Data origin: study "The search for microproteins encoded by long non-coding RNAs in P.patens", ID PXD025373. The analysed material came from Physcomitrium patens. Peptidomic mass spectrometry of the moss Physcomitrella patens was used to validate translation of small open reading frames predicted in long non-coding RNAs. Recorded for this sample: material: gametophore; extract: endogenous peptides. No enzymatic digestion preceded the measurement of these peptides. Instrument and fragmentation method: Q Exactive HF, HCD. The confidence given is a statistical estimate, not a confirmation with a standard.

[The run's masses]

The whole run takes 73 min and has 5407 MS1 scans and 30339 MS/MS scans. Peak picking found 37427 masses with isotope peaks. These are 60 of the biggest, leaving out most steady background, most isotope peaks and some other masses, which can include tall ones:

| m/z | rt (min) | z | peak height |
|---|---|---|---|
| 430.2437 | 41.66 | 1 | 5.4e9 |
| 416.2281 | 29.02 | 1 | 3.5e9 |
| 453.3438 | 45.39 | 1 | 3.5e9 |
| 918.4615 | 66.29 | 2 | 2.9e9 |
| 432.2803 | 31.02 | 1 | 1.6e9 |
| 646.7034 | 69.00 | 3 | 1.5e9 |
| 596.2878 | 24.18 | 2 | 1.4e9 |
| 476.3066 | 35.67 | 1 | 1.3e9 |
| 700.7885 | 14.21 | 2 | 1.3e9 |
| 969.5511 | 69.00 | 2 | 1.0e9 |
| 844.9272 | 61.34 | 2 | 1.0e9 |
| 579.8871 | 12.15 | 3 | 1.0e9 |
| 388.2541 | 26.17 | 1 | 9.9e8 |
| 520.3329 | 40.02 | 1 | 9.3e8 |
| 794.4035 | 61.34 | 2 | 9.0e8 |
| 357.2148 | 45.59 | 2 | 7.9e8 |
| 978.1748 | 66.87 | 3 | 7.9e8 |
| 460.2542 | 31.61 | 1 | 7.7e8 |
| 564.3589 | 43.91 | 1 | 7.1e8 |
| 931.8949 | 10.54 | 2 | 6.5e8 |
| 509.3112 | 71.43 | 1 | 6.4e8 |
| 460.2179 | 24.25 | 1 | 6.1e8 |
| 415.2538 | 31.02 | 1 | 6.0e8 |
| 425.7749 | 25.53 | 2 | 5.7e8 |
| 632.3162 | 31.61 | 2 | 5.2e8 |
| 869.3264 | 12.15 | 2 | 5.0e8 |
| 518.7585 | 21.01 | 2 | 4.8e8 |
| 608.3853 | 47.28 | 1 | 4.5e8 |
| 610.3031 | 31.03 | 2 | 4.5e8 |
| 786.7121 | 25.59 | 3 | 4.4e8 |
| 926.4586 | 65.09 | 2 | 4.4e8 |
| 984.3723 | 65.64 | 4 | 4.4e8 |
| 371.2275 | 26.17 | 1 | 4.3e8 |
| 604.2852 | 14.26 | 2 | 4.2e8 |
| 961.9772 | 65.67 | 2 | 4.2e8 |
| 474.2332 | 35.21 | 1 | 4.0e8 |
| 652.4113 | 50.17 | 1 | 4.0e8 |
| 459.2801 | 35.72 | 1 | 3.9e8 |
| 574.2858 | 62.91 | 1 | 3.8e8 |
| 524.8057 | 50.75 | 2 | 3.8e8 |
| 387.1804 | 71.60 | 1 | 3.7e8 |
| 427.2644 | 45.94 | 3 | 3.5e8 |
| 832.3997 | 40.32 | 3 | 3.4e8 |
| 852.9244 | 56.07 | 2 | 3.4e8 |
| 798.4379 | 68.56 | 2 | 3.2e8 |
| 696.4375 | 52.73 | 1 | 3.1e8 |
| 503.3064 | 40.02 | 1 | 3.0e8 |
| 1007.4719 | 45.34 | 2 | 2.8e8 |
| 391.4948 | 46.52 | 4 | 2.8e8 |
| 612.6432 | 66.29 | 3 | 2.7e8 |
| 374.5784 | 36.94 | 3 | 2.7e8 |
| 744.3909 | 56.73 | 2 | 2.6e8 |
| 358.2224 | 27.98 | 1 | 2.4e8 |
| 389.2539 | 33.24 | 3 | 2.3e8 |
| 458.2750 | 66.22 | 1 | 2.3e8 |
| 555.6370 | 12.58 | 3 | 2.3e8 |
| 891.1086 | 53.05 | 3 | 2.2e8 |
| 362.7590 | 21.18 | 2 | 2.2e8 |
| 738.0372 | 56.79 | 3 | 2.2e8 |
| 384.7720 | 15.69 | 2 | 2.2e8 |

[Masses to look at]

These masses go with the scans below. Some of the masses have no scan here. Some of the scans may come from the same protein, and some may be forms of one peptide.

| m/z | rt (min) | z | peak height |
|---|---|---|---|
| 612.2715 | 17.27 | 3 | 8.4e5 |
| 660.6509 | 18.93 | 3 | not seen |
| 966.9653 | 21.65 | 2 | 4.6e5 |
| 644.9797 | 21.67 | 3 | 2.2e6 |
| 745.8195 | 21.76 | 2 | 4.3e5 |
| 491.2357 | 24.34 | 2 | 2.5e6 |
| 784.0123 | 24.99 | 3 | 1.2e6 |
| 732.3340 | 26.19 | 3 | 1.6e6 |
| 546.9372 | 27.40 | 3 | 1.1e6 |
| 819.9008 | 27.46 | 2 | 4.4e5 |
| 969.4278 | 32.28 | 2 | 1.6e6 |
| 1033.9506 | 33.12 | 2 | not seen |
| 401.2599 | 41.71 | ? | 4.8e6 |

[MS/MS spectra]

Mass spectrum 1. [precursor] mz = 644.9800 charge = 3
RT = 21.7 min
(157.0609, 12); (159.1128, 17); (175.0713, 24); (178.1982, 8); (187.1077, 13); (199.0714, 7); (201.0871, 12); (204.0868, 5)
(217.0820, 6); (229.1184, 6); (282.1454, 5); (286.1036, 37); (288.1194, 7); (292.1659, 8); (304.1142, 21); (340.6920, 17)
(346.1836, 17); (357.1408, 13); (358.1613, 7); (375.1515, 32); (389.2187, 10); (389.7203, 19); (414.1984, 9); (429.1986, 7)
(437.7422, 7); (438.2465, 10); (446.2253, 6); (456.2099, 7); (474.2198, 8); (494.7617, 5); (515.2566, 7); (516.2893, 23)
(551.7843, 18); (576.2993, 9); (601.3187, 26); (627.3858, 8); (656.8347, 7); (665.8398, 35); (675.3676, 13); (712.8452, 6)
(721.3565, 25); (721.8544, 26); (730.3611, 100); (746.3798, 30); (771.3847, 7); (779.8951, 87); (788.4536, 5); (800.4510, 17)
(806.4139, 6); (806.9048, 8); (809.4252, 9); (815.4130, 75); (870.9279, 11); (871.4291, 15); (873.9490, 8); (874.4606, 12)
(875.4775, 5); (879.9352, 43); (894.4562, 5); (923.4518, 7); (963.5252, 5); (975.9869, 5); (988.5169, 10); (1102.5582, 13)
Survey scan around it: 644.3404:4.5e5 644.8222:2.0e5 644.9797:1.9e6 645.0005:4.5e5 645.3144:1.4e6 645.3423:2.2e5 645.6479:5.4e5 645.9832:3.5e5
Fragment ions:
157.0609	b2-H2O
175.0713	b2
199.0714	SE-H2O internal
201.0871	EA internal
217.0820	SE internal
229.1184	VE internal
286.1036	b3-H2O
288.1194	SEA internal
304.1142	b3
346.1836	y3
357.1408	b4-H2O
358.1613	VEE internal
375.1515	b4
429.1986	EAVE internal
437.7422	y8 2+
446.2253	a5
456.2099	b5-H2O
474.2198	b5
494.7617	y9 2+
516.2893	y5
551.7843	y10 2+
601.3187	y11 2+
656.8347	y12-H2O 2+
665.8398	y12 2+
721.3565	y13-H2O 2+
721.8544	y13-NH3 2+
730.3611	y13 2+
746.3798	y7
771.3847	y14-NH3 2+
779.8951	y14 2+
806.4139	y15-H2O 2+
806.9048	y15-NH3 2+
815.4130	y15 2+
870.9279	y16-H2O 2+
871.4291	y16-NH3 2+
879.9352	y16 2+
923.4518	y17 2+
988.5169	y9
1102.5582	y10
Leading candidate: SSEAVEEVNNKTEGIGNR (prob. 0.99)
Source protein: Uncharacterized protein (LOC112275912, A0A2K1IJ93)

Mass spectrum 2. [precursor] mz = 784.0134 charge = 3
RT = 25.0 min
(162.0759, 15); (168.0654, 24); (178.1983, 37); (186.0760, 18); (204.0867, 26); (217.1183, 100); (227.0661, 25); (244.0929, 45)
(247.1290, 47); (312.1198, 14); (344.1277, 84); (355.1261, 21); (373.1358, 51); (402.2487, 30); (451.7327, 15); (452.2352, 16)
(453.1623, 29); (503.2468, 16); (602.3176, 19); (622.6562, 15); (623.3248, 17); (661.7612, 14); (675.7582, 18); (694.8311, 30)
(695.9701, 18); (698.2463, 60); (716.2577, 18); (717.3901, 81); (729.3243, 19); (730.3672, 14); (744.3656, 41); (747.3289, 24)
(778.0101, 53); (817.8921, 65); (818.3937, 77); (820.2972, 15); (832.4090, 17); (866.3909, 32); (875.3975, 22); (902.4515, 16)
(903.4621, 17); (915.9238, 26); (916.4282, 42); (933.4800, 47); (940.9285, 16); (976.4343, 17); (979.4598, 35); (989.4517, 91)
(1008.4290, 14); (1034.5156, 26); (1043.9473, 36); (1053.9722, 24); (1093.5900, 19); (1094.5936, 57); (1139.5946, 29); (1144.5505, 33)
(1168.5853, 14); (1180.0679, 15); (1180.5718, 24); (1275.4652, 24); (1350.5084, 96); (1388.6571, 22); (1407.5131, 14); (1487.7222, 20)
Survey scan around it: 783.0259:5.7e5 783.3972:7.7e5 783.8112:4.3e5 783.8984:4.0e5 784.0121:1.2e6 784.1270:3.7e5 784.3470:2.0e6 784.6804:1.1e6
Fragment ions:
227.0661	b2-NH3
244.0929	b2
247.1290	y2
344.1277	PMD internal
355.1261	b3-H2O
373.1358	b3
453.1623	b4-NH3
698.2463	b6-H2O
716.2577	b6
778.0101	precursor-H2O 3+
817.8921	y15 2+
818.3937	y15 2+ 13C
875.3975	y16 2+
940.9285	y17 2+
979.4598	y9
989.4517	y18 2+
1008.4290	b18-NH3 2+
1043.9473	b19-NH3 2+
1053.9722	y19 2+
Leading candidate: QDEPMDPEDKSVTEKSSEAVE (prob. 0.90)
Source protein: Uncharacterized protein (LOC112275912, A0A2K1IJ93)

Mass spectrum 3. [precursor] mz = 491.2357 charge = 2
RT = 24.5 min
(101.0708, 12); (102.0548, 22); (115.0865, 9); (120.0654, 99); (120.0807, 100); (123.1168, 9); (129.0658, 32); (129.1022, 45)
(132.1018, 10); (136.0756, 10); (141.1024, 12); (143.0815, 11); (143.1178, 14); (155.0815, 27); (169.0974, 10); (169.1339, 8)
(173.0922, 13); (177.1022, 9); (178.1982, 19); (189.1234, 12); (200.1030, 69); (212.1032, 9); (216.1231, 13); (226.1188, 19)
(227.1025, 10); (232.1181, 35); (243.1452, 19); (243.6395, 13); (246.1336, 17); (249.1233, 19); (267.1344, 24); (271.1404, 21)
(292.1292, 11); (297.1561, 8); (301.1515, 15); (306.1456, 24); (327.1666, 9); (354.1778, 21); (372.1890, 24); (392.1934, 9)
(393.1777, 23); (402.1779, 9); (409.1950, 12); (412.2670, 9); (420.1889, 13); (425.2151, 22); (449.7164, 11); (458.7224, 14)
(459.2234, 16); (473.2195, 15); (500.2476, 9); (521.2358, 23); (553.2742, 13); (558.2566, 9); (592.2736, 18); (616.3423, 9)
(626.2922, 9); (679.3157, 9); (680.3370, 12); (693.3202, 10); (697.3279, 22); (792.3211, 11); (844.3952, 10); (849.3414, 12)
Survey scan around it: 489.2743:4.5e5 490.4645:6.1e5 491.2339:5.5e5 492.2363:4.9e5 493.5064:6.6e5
Fragment ions:
101.0708	a2
102.0548	y1-H2O
115.0865	AA-CO internal
120.0654	y1
120.0807	imm F
129.0658	b2
143.0815	AA internal
155.0815	AT-H2O internal
173.0922	AT internal
200.1030	b3
243.1452	a4
249.1233	y2-H2O
267.1344	y2
271.1404	b4
292.1292	SGF internal
301.1515	ATAG internal
306.1456	y3-H2O
354.1778	b5-H2O
372.1890	b5
393.1777	y4-H2O
425.2151	b6-H2O
500.2476	b7
521.2358	y6-H2O
553.2742	b8-H2O
592.2736	y7-H2O
693.3202	y8-H2O
697.3279	b10-H2O
844.3952	b11-H2O
Leading candidate: GAAATAGASGFT (prob. 0.99)
Source protein: Uncharacterized protein (LOC112275912, A0A2K1IJ93)

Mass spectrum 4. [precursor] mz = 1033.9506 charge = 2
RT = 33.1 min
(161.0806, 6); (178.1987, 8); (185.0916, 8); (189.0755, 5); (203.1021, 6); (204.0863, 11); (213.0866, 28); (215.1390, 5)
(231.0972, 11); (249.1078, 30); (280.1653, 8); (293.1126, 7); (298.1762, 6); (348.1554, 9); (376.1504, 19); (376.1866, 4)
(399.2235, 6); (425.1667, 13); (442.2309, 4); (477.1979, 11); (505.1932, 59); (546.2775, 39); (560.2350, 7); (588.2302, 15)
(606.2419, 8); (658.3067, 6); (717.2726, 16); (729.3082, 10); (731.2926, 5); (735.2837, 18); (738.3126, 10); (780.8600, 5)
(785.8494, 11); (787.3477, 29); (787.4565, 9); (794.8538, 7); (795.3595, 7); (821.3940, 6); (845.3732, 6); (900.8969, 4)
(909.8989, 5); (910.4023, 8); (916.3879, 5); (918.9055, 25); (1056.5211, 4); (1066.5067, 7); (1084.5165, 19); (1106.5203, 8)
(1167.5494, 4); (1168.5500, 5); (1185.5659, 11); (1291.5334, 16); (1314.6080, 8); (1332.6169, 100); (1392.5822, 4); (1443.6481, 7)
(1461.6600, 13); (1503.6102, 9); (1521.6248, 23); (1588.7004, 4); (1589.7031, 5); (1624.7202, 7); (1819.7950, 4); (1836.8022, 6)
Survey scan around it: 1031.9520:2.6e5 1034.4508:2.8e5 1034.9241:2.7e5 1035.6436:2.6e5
Fragment ions:
185.0916	PS internal
203.1021	a2
213.0866	b2-H2O
215.1390	IT internal
231.0972	b2
249.1078	y2
280.1653	PSI-H2O internal
293.1126	YE internal
298.1762	PSI internal
376.1504	PDY internal
399.2235	PSIT internal
425.1667	b4-H2O
442.2309	PESK internal
477.1979	TPDY internal
505.1932	PDYE internal
546.2775	y5
588.2302	b5-H2O
606.2419	b5
658.3067	PESKTD internal
717.2726	b6-H2O
731.2926	PDYEPE internal
735.2837	b6
900.8969	b16-H2O 2+
909.8989	b16 2+
910.4023	b16 2+ 13C
918.9055	y16 2+
1106.5203	y10
1314.6080	y12-H2O
1332.6169	y12
1392.5822	b12
1443.6481	y13-H2O
1461.6600	y13
1503.6102	b13-H2O
1521.6248	b13
1624.7202	y14
1836.8022	y16
Leading candidate: ETPDYEPESKTDEPSITE (prob. 0.90)
Source protein: Uncharacterized protein (LOC112275912, A0A2K1IJ93)

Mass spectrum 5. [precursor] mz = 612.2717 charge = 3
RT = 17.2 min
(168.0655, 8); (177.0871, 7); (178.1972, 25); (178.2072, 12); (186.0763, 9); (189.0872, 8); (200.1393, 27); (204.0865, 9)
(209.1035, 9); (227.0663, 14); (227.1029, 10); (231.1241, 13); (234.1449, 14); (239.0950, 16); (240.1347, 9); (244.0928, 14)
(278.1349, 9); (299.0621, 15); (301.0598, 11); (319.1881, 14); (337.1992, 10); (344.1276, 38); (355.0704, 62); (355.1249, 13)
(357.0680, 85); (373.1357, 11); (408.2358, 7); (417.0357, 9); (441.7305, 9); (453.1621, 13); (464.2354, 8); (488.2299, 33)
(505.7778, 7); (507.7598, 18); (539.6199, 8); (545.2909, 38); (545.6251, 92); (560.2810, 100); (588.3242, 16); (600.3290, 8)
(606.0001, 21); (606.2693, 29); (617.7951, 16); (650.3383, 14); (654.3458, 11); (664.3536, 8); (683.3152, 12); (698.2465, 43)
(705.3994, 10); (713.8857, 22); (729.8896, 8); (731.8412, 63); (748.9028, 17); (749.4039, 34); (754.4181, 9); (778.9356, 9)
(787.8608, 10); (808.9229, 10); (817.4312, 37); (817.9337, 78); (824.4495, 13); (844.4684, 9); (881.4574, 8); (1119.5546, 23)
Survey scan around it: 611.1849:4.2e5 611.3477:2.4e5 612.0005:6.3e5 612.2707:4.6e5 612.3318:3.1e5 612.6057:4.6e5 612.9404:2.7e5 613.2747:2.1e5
Compared with scan 2, the neutral mass is about 515.23 Da lighter. Shared peaks include scan 2's b2 and b3. Shifted by that mass, divided by the ion's charge: that scan's y9 to 464.2354 (y4 here), y15 2+ to 560.2810 (y10 2+ here), y16 2+ to 617.7951 (y11 2+ here), y17 2+ to 683.3152 (y12 2+ here), y18 2+ to 731.8412 (y13 2+ here).
Fragment ions:
227.0663	b2-NH3
234.1449	y2
244.0928	b2
344.1276	PMD internal
355.1249	b3-H2O
373.1357	b3
453.1621	b4-NH3
464.2354	y4
488.2299	y13 3+
545.2909	y5-H2O
560.2810	y10 2+
606.2693	precursor-H2O 3+
617.7951	y11 2+
650.3383	y6
683.3152	y12 2+
698.2465	b6-H2O
731.8412	y13 2+
1119.5546	y10
Leading candidate: QDEPMDPEDKSVTEKS (prob. 0.99)
Source protein: Uncharacterized protein (LOC112275912, A0A2K1IJ93)
Likely also present: AKHAVSEGTKAVTKFTSA (3+), giving y2 177.0871, b2 200.1393, y3 278.1349, b3 337.1992, b4 408.2358, y6 654.3458, y8 824.4495

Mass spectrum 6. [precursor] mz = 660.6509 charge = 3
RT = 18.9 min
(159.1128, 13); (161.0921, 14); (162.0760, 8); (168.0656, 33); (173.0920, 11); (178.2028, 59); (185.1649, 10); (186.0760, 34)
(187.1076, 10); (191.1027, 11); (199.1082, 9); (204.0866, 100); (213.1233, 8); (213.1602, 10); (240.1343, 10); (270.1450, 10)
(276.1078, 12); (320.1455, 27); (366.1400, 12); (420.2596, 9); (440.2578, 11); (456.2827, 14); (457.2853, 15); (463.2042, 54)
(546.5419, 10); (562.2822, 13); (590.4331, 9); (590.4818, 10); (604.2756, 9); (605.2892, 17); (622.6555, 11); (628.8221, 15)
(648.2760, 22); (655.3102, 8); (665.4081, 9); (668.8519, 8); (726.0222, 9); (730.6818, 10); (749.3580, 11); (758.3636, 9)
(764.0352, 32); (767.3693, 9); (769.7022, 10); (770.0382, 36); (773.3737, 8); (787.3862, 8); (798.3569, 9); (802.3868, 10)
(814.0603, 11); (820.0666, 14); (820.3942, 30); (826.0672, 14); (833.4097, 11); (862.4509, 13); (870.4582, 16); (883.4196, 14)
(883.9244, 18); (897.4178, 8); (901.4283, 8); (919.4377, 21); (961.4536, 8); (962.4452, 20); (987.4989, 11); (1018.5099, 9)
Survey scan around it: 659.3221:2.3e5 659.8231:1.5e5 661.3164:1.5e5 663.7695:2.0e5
Fragment ions:
159.1128	a2
187.1076	b2
270.1450	b3-H2O
605.2892	y5
773.3737	y14-H2O 2+
802.3868	b15 2+
833.4097	y7
897.4178	y16 2+
901.4283	b9-H2O
919.4377	b9
962.4452	y8
1018.5099	b10
Leading candidate: SVTEKSSEAVEEVNNKTE (prob. 0.90)
Source protein: Uncharacterized protein (LOC112275912, A0A2K1IJ93)

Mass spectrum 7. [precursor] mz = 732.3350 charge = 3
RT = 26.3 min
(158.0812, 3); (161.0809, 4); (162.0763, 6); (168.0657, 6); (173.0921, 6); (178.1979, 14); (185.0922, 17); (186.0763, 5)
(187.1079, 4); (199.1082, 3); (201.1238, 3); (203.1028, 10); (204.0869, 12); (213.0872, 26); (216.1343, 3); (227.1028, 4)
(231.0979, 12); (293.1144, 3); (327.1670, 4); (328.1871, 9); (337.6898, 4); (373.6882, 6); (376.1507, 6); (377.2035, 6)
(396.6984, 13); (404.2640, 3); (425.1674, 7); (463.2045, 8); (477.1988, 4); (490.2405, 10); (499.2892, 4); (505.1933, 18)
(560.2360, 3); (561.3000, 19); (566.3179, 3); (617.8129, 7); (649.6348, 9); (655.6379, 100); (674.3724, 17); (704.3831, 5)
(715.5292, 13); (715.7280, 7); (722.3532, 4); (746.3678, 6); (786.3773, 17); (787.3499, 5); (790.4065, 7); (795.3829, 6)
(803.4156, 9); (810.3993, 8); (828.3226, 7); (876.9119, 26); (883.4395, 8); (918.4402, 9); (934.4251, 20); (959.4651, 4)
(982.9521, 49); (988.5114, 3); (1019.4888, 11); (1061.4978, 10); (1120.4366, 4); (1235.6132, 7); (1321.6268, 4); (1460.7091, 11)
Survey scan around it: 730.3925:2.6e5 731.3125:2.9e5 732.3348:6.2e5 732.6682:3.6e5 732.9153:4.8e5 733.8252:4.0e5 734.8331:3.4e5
Compared with scan 4, the neutral mass is about 128.10 Da heavier. Shared peaks include that scan's b2. Moved by the same mass, divided by the ion's charge: that scan's y2 to 377.2035 (y3 here), y5 to 674.3724 (y6 here), y12 to 1460.7091 (y13 here), y16 2+ to 982.9521 (y17 2+ here).
Fragment ions:
203.1028	a2
213.0872	b2-H2O
231.0979	b2
337.6898	y6 2+
376.1507	PDY internal
377.2035	y3
425.1674	b4-H2O
477.1988	TPDY internal
505.1933	PDYE internal
617.8129	y11 2+
655.6379	y17 3+
674.3724	y6
722.3532	y13-NH3 2+
795.3829	y14 2+
803.4156	y7
876.9119	y15 2+
918.4402	y8
934.4251	y16 2+
982.9521	y17 2+
1019.4888	y9
1460.7091	y13
Leading candidate: ETPDYEPESKTDEPSITEK (prob. 0.99)
Source protein: Uncharacterized protein (LOC112275912, A0A2K1IJ93)

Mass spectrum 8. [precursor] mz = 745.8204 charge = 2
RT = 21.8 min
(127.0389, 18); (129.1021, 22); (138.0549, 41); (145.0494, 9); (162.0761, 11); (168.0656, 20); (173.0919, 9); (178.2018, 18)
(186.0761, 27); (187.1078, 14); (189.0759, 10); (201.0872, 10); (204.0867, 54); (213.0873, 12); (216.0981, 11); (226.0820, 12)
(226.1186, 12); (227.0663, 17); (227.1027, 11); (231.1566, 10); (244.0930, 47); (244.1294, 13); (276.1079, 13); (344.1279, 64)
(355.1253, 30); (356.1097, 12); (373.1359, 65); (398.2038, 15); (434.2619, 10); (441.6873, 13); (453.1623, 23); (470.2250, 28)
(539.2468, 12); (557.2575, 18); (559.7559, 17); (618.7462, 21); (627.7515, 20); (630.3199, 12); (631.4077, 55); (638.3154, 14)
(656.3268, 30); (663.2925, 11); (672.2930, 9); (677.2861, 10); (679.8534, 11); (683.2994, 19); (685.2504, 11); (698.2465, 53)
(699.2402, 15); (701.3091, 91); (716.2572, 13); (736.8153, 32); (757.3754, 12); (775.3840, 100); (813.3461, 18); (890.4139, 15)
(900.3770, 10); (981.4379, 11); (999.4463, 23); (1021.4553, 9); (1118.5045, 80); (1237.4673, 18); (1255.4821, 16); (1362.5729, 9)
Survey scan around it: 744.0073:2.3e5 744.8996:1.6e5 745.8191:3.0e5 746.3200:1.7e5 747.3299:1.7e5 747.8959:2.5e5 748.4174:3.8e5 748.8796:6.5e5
Compared with scan 5, the neutral mass is about 344.17 Da lighter. Shared peaks include scan 5's b2 and b3. Moved by the same mass, divided by the ion's charge: that scan's y10 to 775.3840 (y7 here), y13 2+ to 559.7559 (y10 2+ here).
Fragment ions:
187.1078	SV internal
213.0873	DP internal
216.0981	a2
226.0820	b2-H2O
227.0663	b2-NH3
227.1027	EP internal
244.0930	b2
244.1294	DK internal
344.1279	PMD internal
355.1253	b3-H2O
356.1097	b3-NH3
373.1359	b3
434.2619	y4
453.1623	b4-NH3
470.2250	PEDK internal
557.2575	PEDKS internal
559.7559	y10 2+
627.7515	b11-H2O 2+
656.3268	PEDKSV internal
677.2861	b12-H2O 2+
685.2504	PMDPED internal
698.2465	b6-H2O
716.2572	b6
736.8153	precursor-H2O 2+
757.3754	y7-H2O
775.3840	y7
890.4139	y8
1021.4553	y9
1118.5045	y10
1255.4821	b11-NH3
1362.5729	y12
Leading candidate: QDEPMDPEDKSVT (prob. 0.99)
Source protein: Uncharacterized protein (LOC112275912, A0A2K1IJ93)

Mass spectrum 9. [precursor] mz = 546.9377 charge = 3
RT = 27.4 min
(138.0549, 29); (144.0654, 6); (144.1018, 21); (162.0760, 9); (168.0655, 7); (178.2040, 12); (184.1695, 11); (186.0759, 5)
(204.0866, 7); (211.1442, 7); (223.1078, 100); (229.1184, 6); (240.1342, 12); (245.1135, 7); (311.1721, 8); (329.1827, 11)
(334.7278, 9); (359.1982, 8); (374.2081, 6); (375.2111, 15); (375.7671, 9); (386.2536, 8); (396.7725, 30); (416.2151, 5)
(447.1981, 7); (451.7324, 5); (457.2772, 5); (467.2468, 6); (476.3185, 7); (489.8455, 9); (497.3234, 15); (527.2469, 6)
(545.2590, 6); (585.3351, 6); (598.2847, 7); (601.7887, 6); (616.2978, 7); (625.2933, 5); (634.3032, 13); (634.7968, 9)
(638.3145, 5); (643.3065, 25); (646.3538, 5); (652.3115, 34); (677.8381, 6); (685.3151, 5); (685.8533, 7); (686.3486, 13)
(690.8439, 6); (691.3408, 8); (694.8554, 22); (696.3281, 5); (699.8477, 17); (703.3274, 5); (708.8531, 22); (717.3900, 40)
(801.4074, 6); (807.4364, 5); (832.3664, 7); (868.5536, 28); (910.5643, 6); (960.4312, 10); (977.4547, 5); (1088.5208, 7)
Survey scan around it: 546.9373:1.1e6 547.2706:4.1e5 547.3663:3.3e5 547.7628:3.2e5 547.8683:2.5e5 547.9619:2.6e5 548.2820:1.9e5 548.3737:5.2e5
Fragment ions:
223.1078	y2
240.1342	b2-H2O
311.1721	b3-H2O
329.1827	b3
416.2151	b4
457.2772	KNTI internal
527.2469	b5-H2O
545.2590	b5
598.2847	b6-H2O
601.7887	b12 2+
616.2978	b6
643.3065	b13-H2O 2+
652.3115	b13 2+
685.3151	b7-H2O
691.3408	y14 2+
699.8477	b14-H2O 2+
703.3274	b7
708.8531	b14 2+
807.4364	y8
832.3664	b8
960.4312	b10
1088.5208	b11
Leading candidate: EKASEASEGAKNTIFG (prob. 0.99)
Source protein: Uncharacterized protein (LOC112275912, A0A2K1IJ93)

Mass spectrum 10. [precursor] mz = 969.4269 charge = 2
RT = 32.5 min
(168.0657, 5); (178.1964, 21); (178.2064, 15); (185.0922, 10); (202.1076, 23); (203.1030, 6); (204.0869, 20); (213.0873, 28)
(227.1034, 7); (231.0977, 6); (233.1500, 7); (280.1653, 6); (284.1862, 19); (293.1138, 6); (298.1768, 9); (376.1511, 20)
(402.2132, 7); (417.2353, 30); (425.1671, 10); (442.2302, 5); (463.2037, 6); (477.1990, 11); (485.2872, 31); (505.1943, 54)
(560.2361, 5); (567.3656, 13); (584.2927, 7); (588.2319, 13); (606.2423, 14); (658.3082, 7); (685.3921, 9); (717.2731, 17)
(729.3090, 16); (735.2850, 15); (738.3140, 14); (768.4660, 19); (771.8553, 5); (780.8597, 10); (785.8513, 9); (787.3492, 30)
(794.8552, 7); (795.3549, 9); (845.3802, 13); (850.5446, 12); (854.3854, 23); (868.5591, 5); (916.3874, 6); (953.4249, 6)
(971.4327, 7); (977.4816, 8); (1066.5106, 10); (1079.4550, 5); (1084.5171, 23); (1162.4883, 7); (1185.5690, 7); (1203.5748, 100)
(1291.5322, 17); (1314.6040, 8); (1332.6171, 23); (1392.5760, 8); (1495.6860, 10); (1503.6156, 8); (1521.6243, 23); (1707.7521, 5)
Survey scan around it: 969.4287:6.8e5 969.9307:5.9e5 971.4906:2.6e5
Compared with scan 4, the neutral mass is about 129.05 Da lighter. Recurring here: that scan's b2, b5, b6, b12 and b13. Moved by the same mass: scan 4's y5 to 417.2353 (y4 here), y10 to 977.4816 (y9 here), y12 to 1203.5748 (y11 here), y13 to 1332.6171 (y12 here), y14 to 1495.6860 (y13 here).
Fragment ions:
185.0922	PS internal
203.1030	a2
213.0873	b2-H2O
227.1034	EP internal
231.0977	b2
233.1500	y2
280.1653	PSI-H2O internal
293.1138	YE internal
298.1768	PSI internal
376.1511	PDY internal
417.2353	y4
425.1671	b4-H2O
442.2302	PESK internal
477.1990	TPDY internal
505.1943	PDYE internal
588.2319	b5-H2O
606.2423	b5
658.3082	PESKTD internal
717.2731	b6-H2O
735.2850	b6
845.3802	y15-H2O 2+
854.3854	y15 2+
977.4816	y9
1185.5690	y11-H2O
1203.5748	y11
1314.6040	y12-H2O
1332.6171	y12
1392.5760	b12
1495.6860	y13
1503.6156	b13-H2O
1521.6243	b13
1707.7521	y15
Leading candidate: ETPDYEPESKTDEPSIT (prob. 0.99)
Source protein: Uncharacterized protein (LOC112275912, A0A2K1IJ93)

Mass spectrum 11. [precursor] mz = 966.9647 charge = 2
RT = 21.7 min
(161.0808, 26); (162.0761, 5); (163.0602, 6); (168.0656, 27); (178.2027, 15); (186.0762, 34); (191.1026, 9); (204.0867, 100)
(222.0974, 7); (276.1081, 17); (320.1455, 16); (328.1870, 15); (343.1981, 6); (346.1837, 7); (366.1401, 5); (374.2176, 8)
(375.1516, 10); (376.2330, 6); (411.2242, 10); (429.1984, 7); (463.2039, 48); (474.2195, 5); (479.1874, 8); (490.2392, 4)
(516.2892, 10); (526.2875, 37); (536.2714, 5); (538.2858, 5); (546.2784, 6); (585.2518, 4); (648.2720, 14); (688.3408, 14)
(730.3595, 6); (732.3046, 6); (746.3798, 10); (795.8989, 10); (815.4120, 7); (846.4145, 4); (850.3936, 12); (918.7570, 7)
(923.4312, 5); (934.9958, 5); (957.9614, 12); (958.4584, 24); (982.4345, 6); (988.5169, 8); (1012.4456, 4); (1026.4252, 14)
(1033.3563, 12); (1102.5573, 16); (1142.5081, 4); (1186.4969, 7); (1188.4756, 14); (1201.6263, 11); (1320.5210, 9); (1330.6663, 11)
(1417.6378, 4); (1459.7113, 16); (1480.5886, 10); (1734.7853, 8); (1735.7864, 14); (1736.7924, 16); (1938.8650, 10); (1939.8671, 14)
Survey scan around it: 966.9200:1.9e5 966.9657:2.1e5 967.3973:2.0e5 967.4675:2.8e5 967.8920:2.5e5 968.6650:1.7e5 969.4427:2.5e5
Same neutral mass as scan 1, in a different charge state and at about the same time. The peaks in common include that scan's b5, y3, y5, y7, y9, y10, y13 2+ and y15 2+.
Fragment ions:
346.1837	y3
375.1516	b4
429.1984	EAVE internal
474.2195	b5
516.2892	y5
585.2518	b6-H2O
730.3595	y13 2+
732.3046	b7
746.3798	y7
815.4120	y15 2+
957.9614	precursor-H2O 2+
958.4584	precursor-NH3 2+
988.5169	y9
1102.5573	y10
1201.6263	y11
1330.6663	y12
1417.6378	b13
1459.7113	y13
Leading candidate: SSEAVEEVNNKTEGIGNR (prob. 0.99)
Source protein: Uncharacterized protein (LOC112275912, A0A2K1IJ93)

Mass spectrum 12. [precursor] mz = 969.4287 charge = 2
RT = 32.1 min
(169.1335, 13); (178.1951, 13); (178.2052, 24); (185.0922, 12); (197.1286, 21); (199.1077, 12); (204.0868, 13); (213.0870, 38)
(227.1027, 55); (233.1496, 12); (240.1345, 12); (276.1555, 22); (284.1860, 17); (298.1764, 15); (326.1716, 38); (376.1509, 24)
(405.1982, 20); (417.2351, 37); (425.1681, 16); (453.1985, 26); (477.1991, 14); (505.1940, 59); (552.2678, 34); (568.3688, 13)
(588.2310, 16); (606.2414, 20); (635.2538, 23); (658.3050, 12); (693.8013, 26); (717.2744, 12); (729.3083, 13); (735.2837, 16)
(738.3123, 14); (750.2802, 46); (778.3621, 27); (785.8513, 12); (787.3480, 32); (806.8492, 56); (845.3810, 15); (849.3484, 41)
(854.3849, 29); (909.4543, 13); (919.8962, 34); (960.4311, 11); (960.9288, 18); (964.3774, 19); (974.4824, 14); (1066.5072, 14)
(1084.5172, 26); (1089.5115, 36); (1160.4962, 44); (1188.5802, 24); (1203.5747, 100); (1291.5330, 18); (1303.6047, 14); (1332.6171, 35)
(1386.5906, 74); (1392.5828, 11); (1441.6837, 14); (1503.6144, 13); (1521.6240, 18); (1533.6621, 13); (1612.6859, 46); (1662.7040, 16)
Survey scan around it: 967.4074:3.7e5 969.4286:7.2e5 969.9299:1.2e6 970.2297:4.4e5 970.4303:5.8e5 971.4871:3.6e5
The same precursor as scan 10 and at about the same time. Shared peaks include that scan's b6, b12, b13, y2, y4, y11, y12 and y15 2+.
Fragment ions:
213.0870	b2-H2O
233.1496	y2
298.1764	PSI internal
376.1509	PDY internal
417.2351	y4
425.1681	b4-H2O
477.1991	TPDY internal
505.1940	PDYE internal
588.2310	b5-H2O
606.2414	b5
658.3050	y12-NH3 2+
717.2744	b6-H2O
735.2837	b6
845.3810	y15-H2O 2+
854.3849	y15 2+
960.4311	precursor-H2O 2+
960.9288	precursor-H2O 2+ 13C
1203.5747	y11
1332.6171	y12
1392.5828	b12
1503.6144	b13-H2O
1521.6240	b13
Leading candidate: ETPDYEPESKTDEPSIT (prob. 0.90)
Source protein: Uncharacterized protein (LOC112275912, A0A2K1IJ93)

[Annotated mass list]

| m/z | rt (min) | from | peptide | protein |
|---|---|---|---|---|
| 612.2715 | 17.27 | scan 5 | QDEPMDPEDKSVTEKS | Uncharacterized protein (A0A2K1IJ93) |
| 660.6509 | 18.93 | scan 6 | SVTEKSSEAVEEVNNKTE | Uncharacterized protein (A0A2K1IJ93) |
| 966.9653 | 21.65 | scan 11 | SSEAVEEVNNKTEGIGNR | Uncharacterized protein (A0A2K1IJ93) |
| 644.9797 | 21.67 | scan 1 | SSEAVEEVNNKTEGIGNR | Uncharacterized protein (A0A2K1IJ93) |
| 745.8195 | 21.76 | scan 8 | QDEPMDPEDKSVT | Uncharacterized protein (A0A2K1IJ93) |
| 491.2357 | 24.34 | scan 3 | GAAATAGASGFT | Uncharacterized protein (A0A2K1IJ93) |
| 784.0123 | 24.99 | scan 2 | QDEPMDPEDKSVTEKSSEAVE | Uncharacterized protein (A0A2K1IJ93) |
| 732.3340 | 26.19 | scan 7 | ETPDYEPESKTDEPSITEK | Uncharacterized protein (A0A2K1IJ93) |
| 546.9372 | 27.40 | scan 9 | EKASEASEGAKNTIFG | Uncharacterized protein (A0A2K1IJ93) |
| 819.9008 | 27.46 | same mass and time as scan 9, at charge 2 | EKASEASEGAKNTIFG | Uncharacterized protein (A0A2K1IJ93) |
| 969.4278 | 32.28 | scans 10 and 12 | ETPDYEPESKTDEPSIT | Uncharacterized protein (A0A2K1IJ93) |
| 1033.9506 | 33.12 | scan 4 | ETPDYEPESKTDEPSITE | Uncharacterized protein (A0A2K1IJ93) |
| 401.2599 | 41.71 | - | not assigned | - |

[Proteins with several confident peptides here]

- Scans 1, 2, 3, 4, 5, 6, 7, 8, 9, 10, 11 and 12: 10 peptides of Uncharacterized protein (LOC112275912, A0A2K1IJ93). These scans cover residues 148-225 of its 516 residues.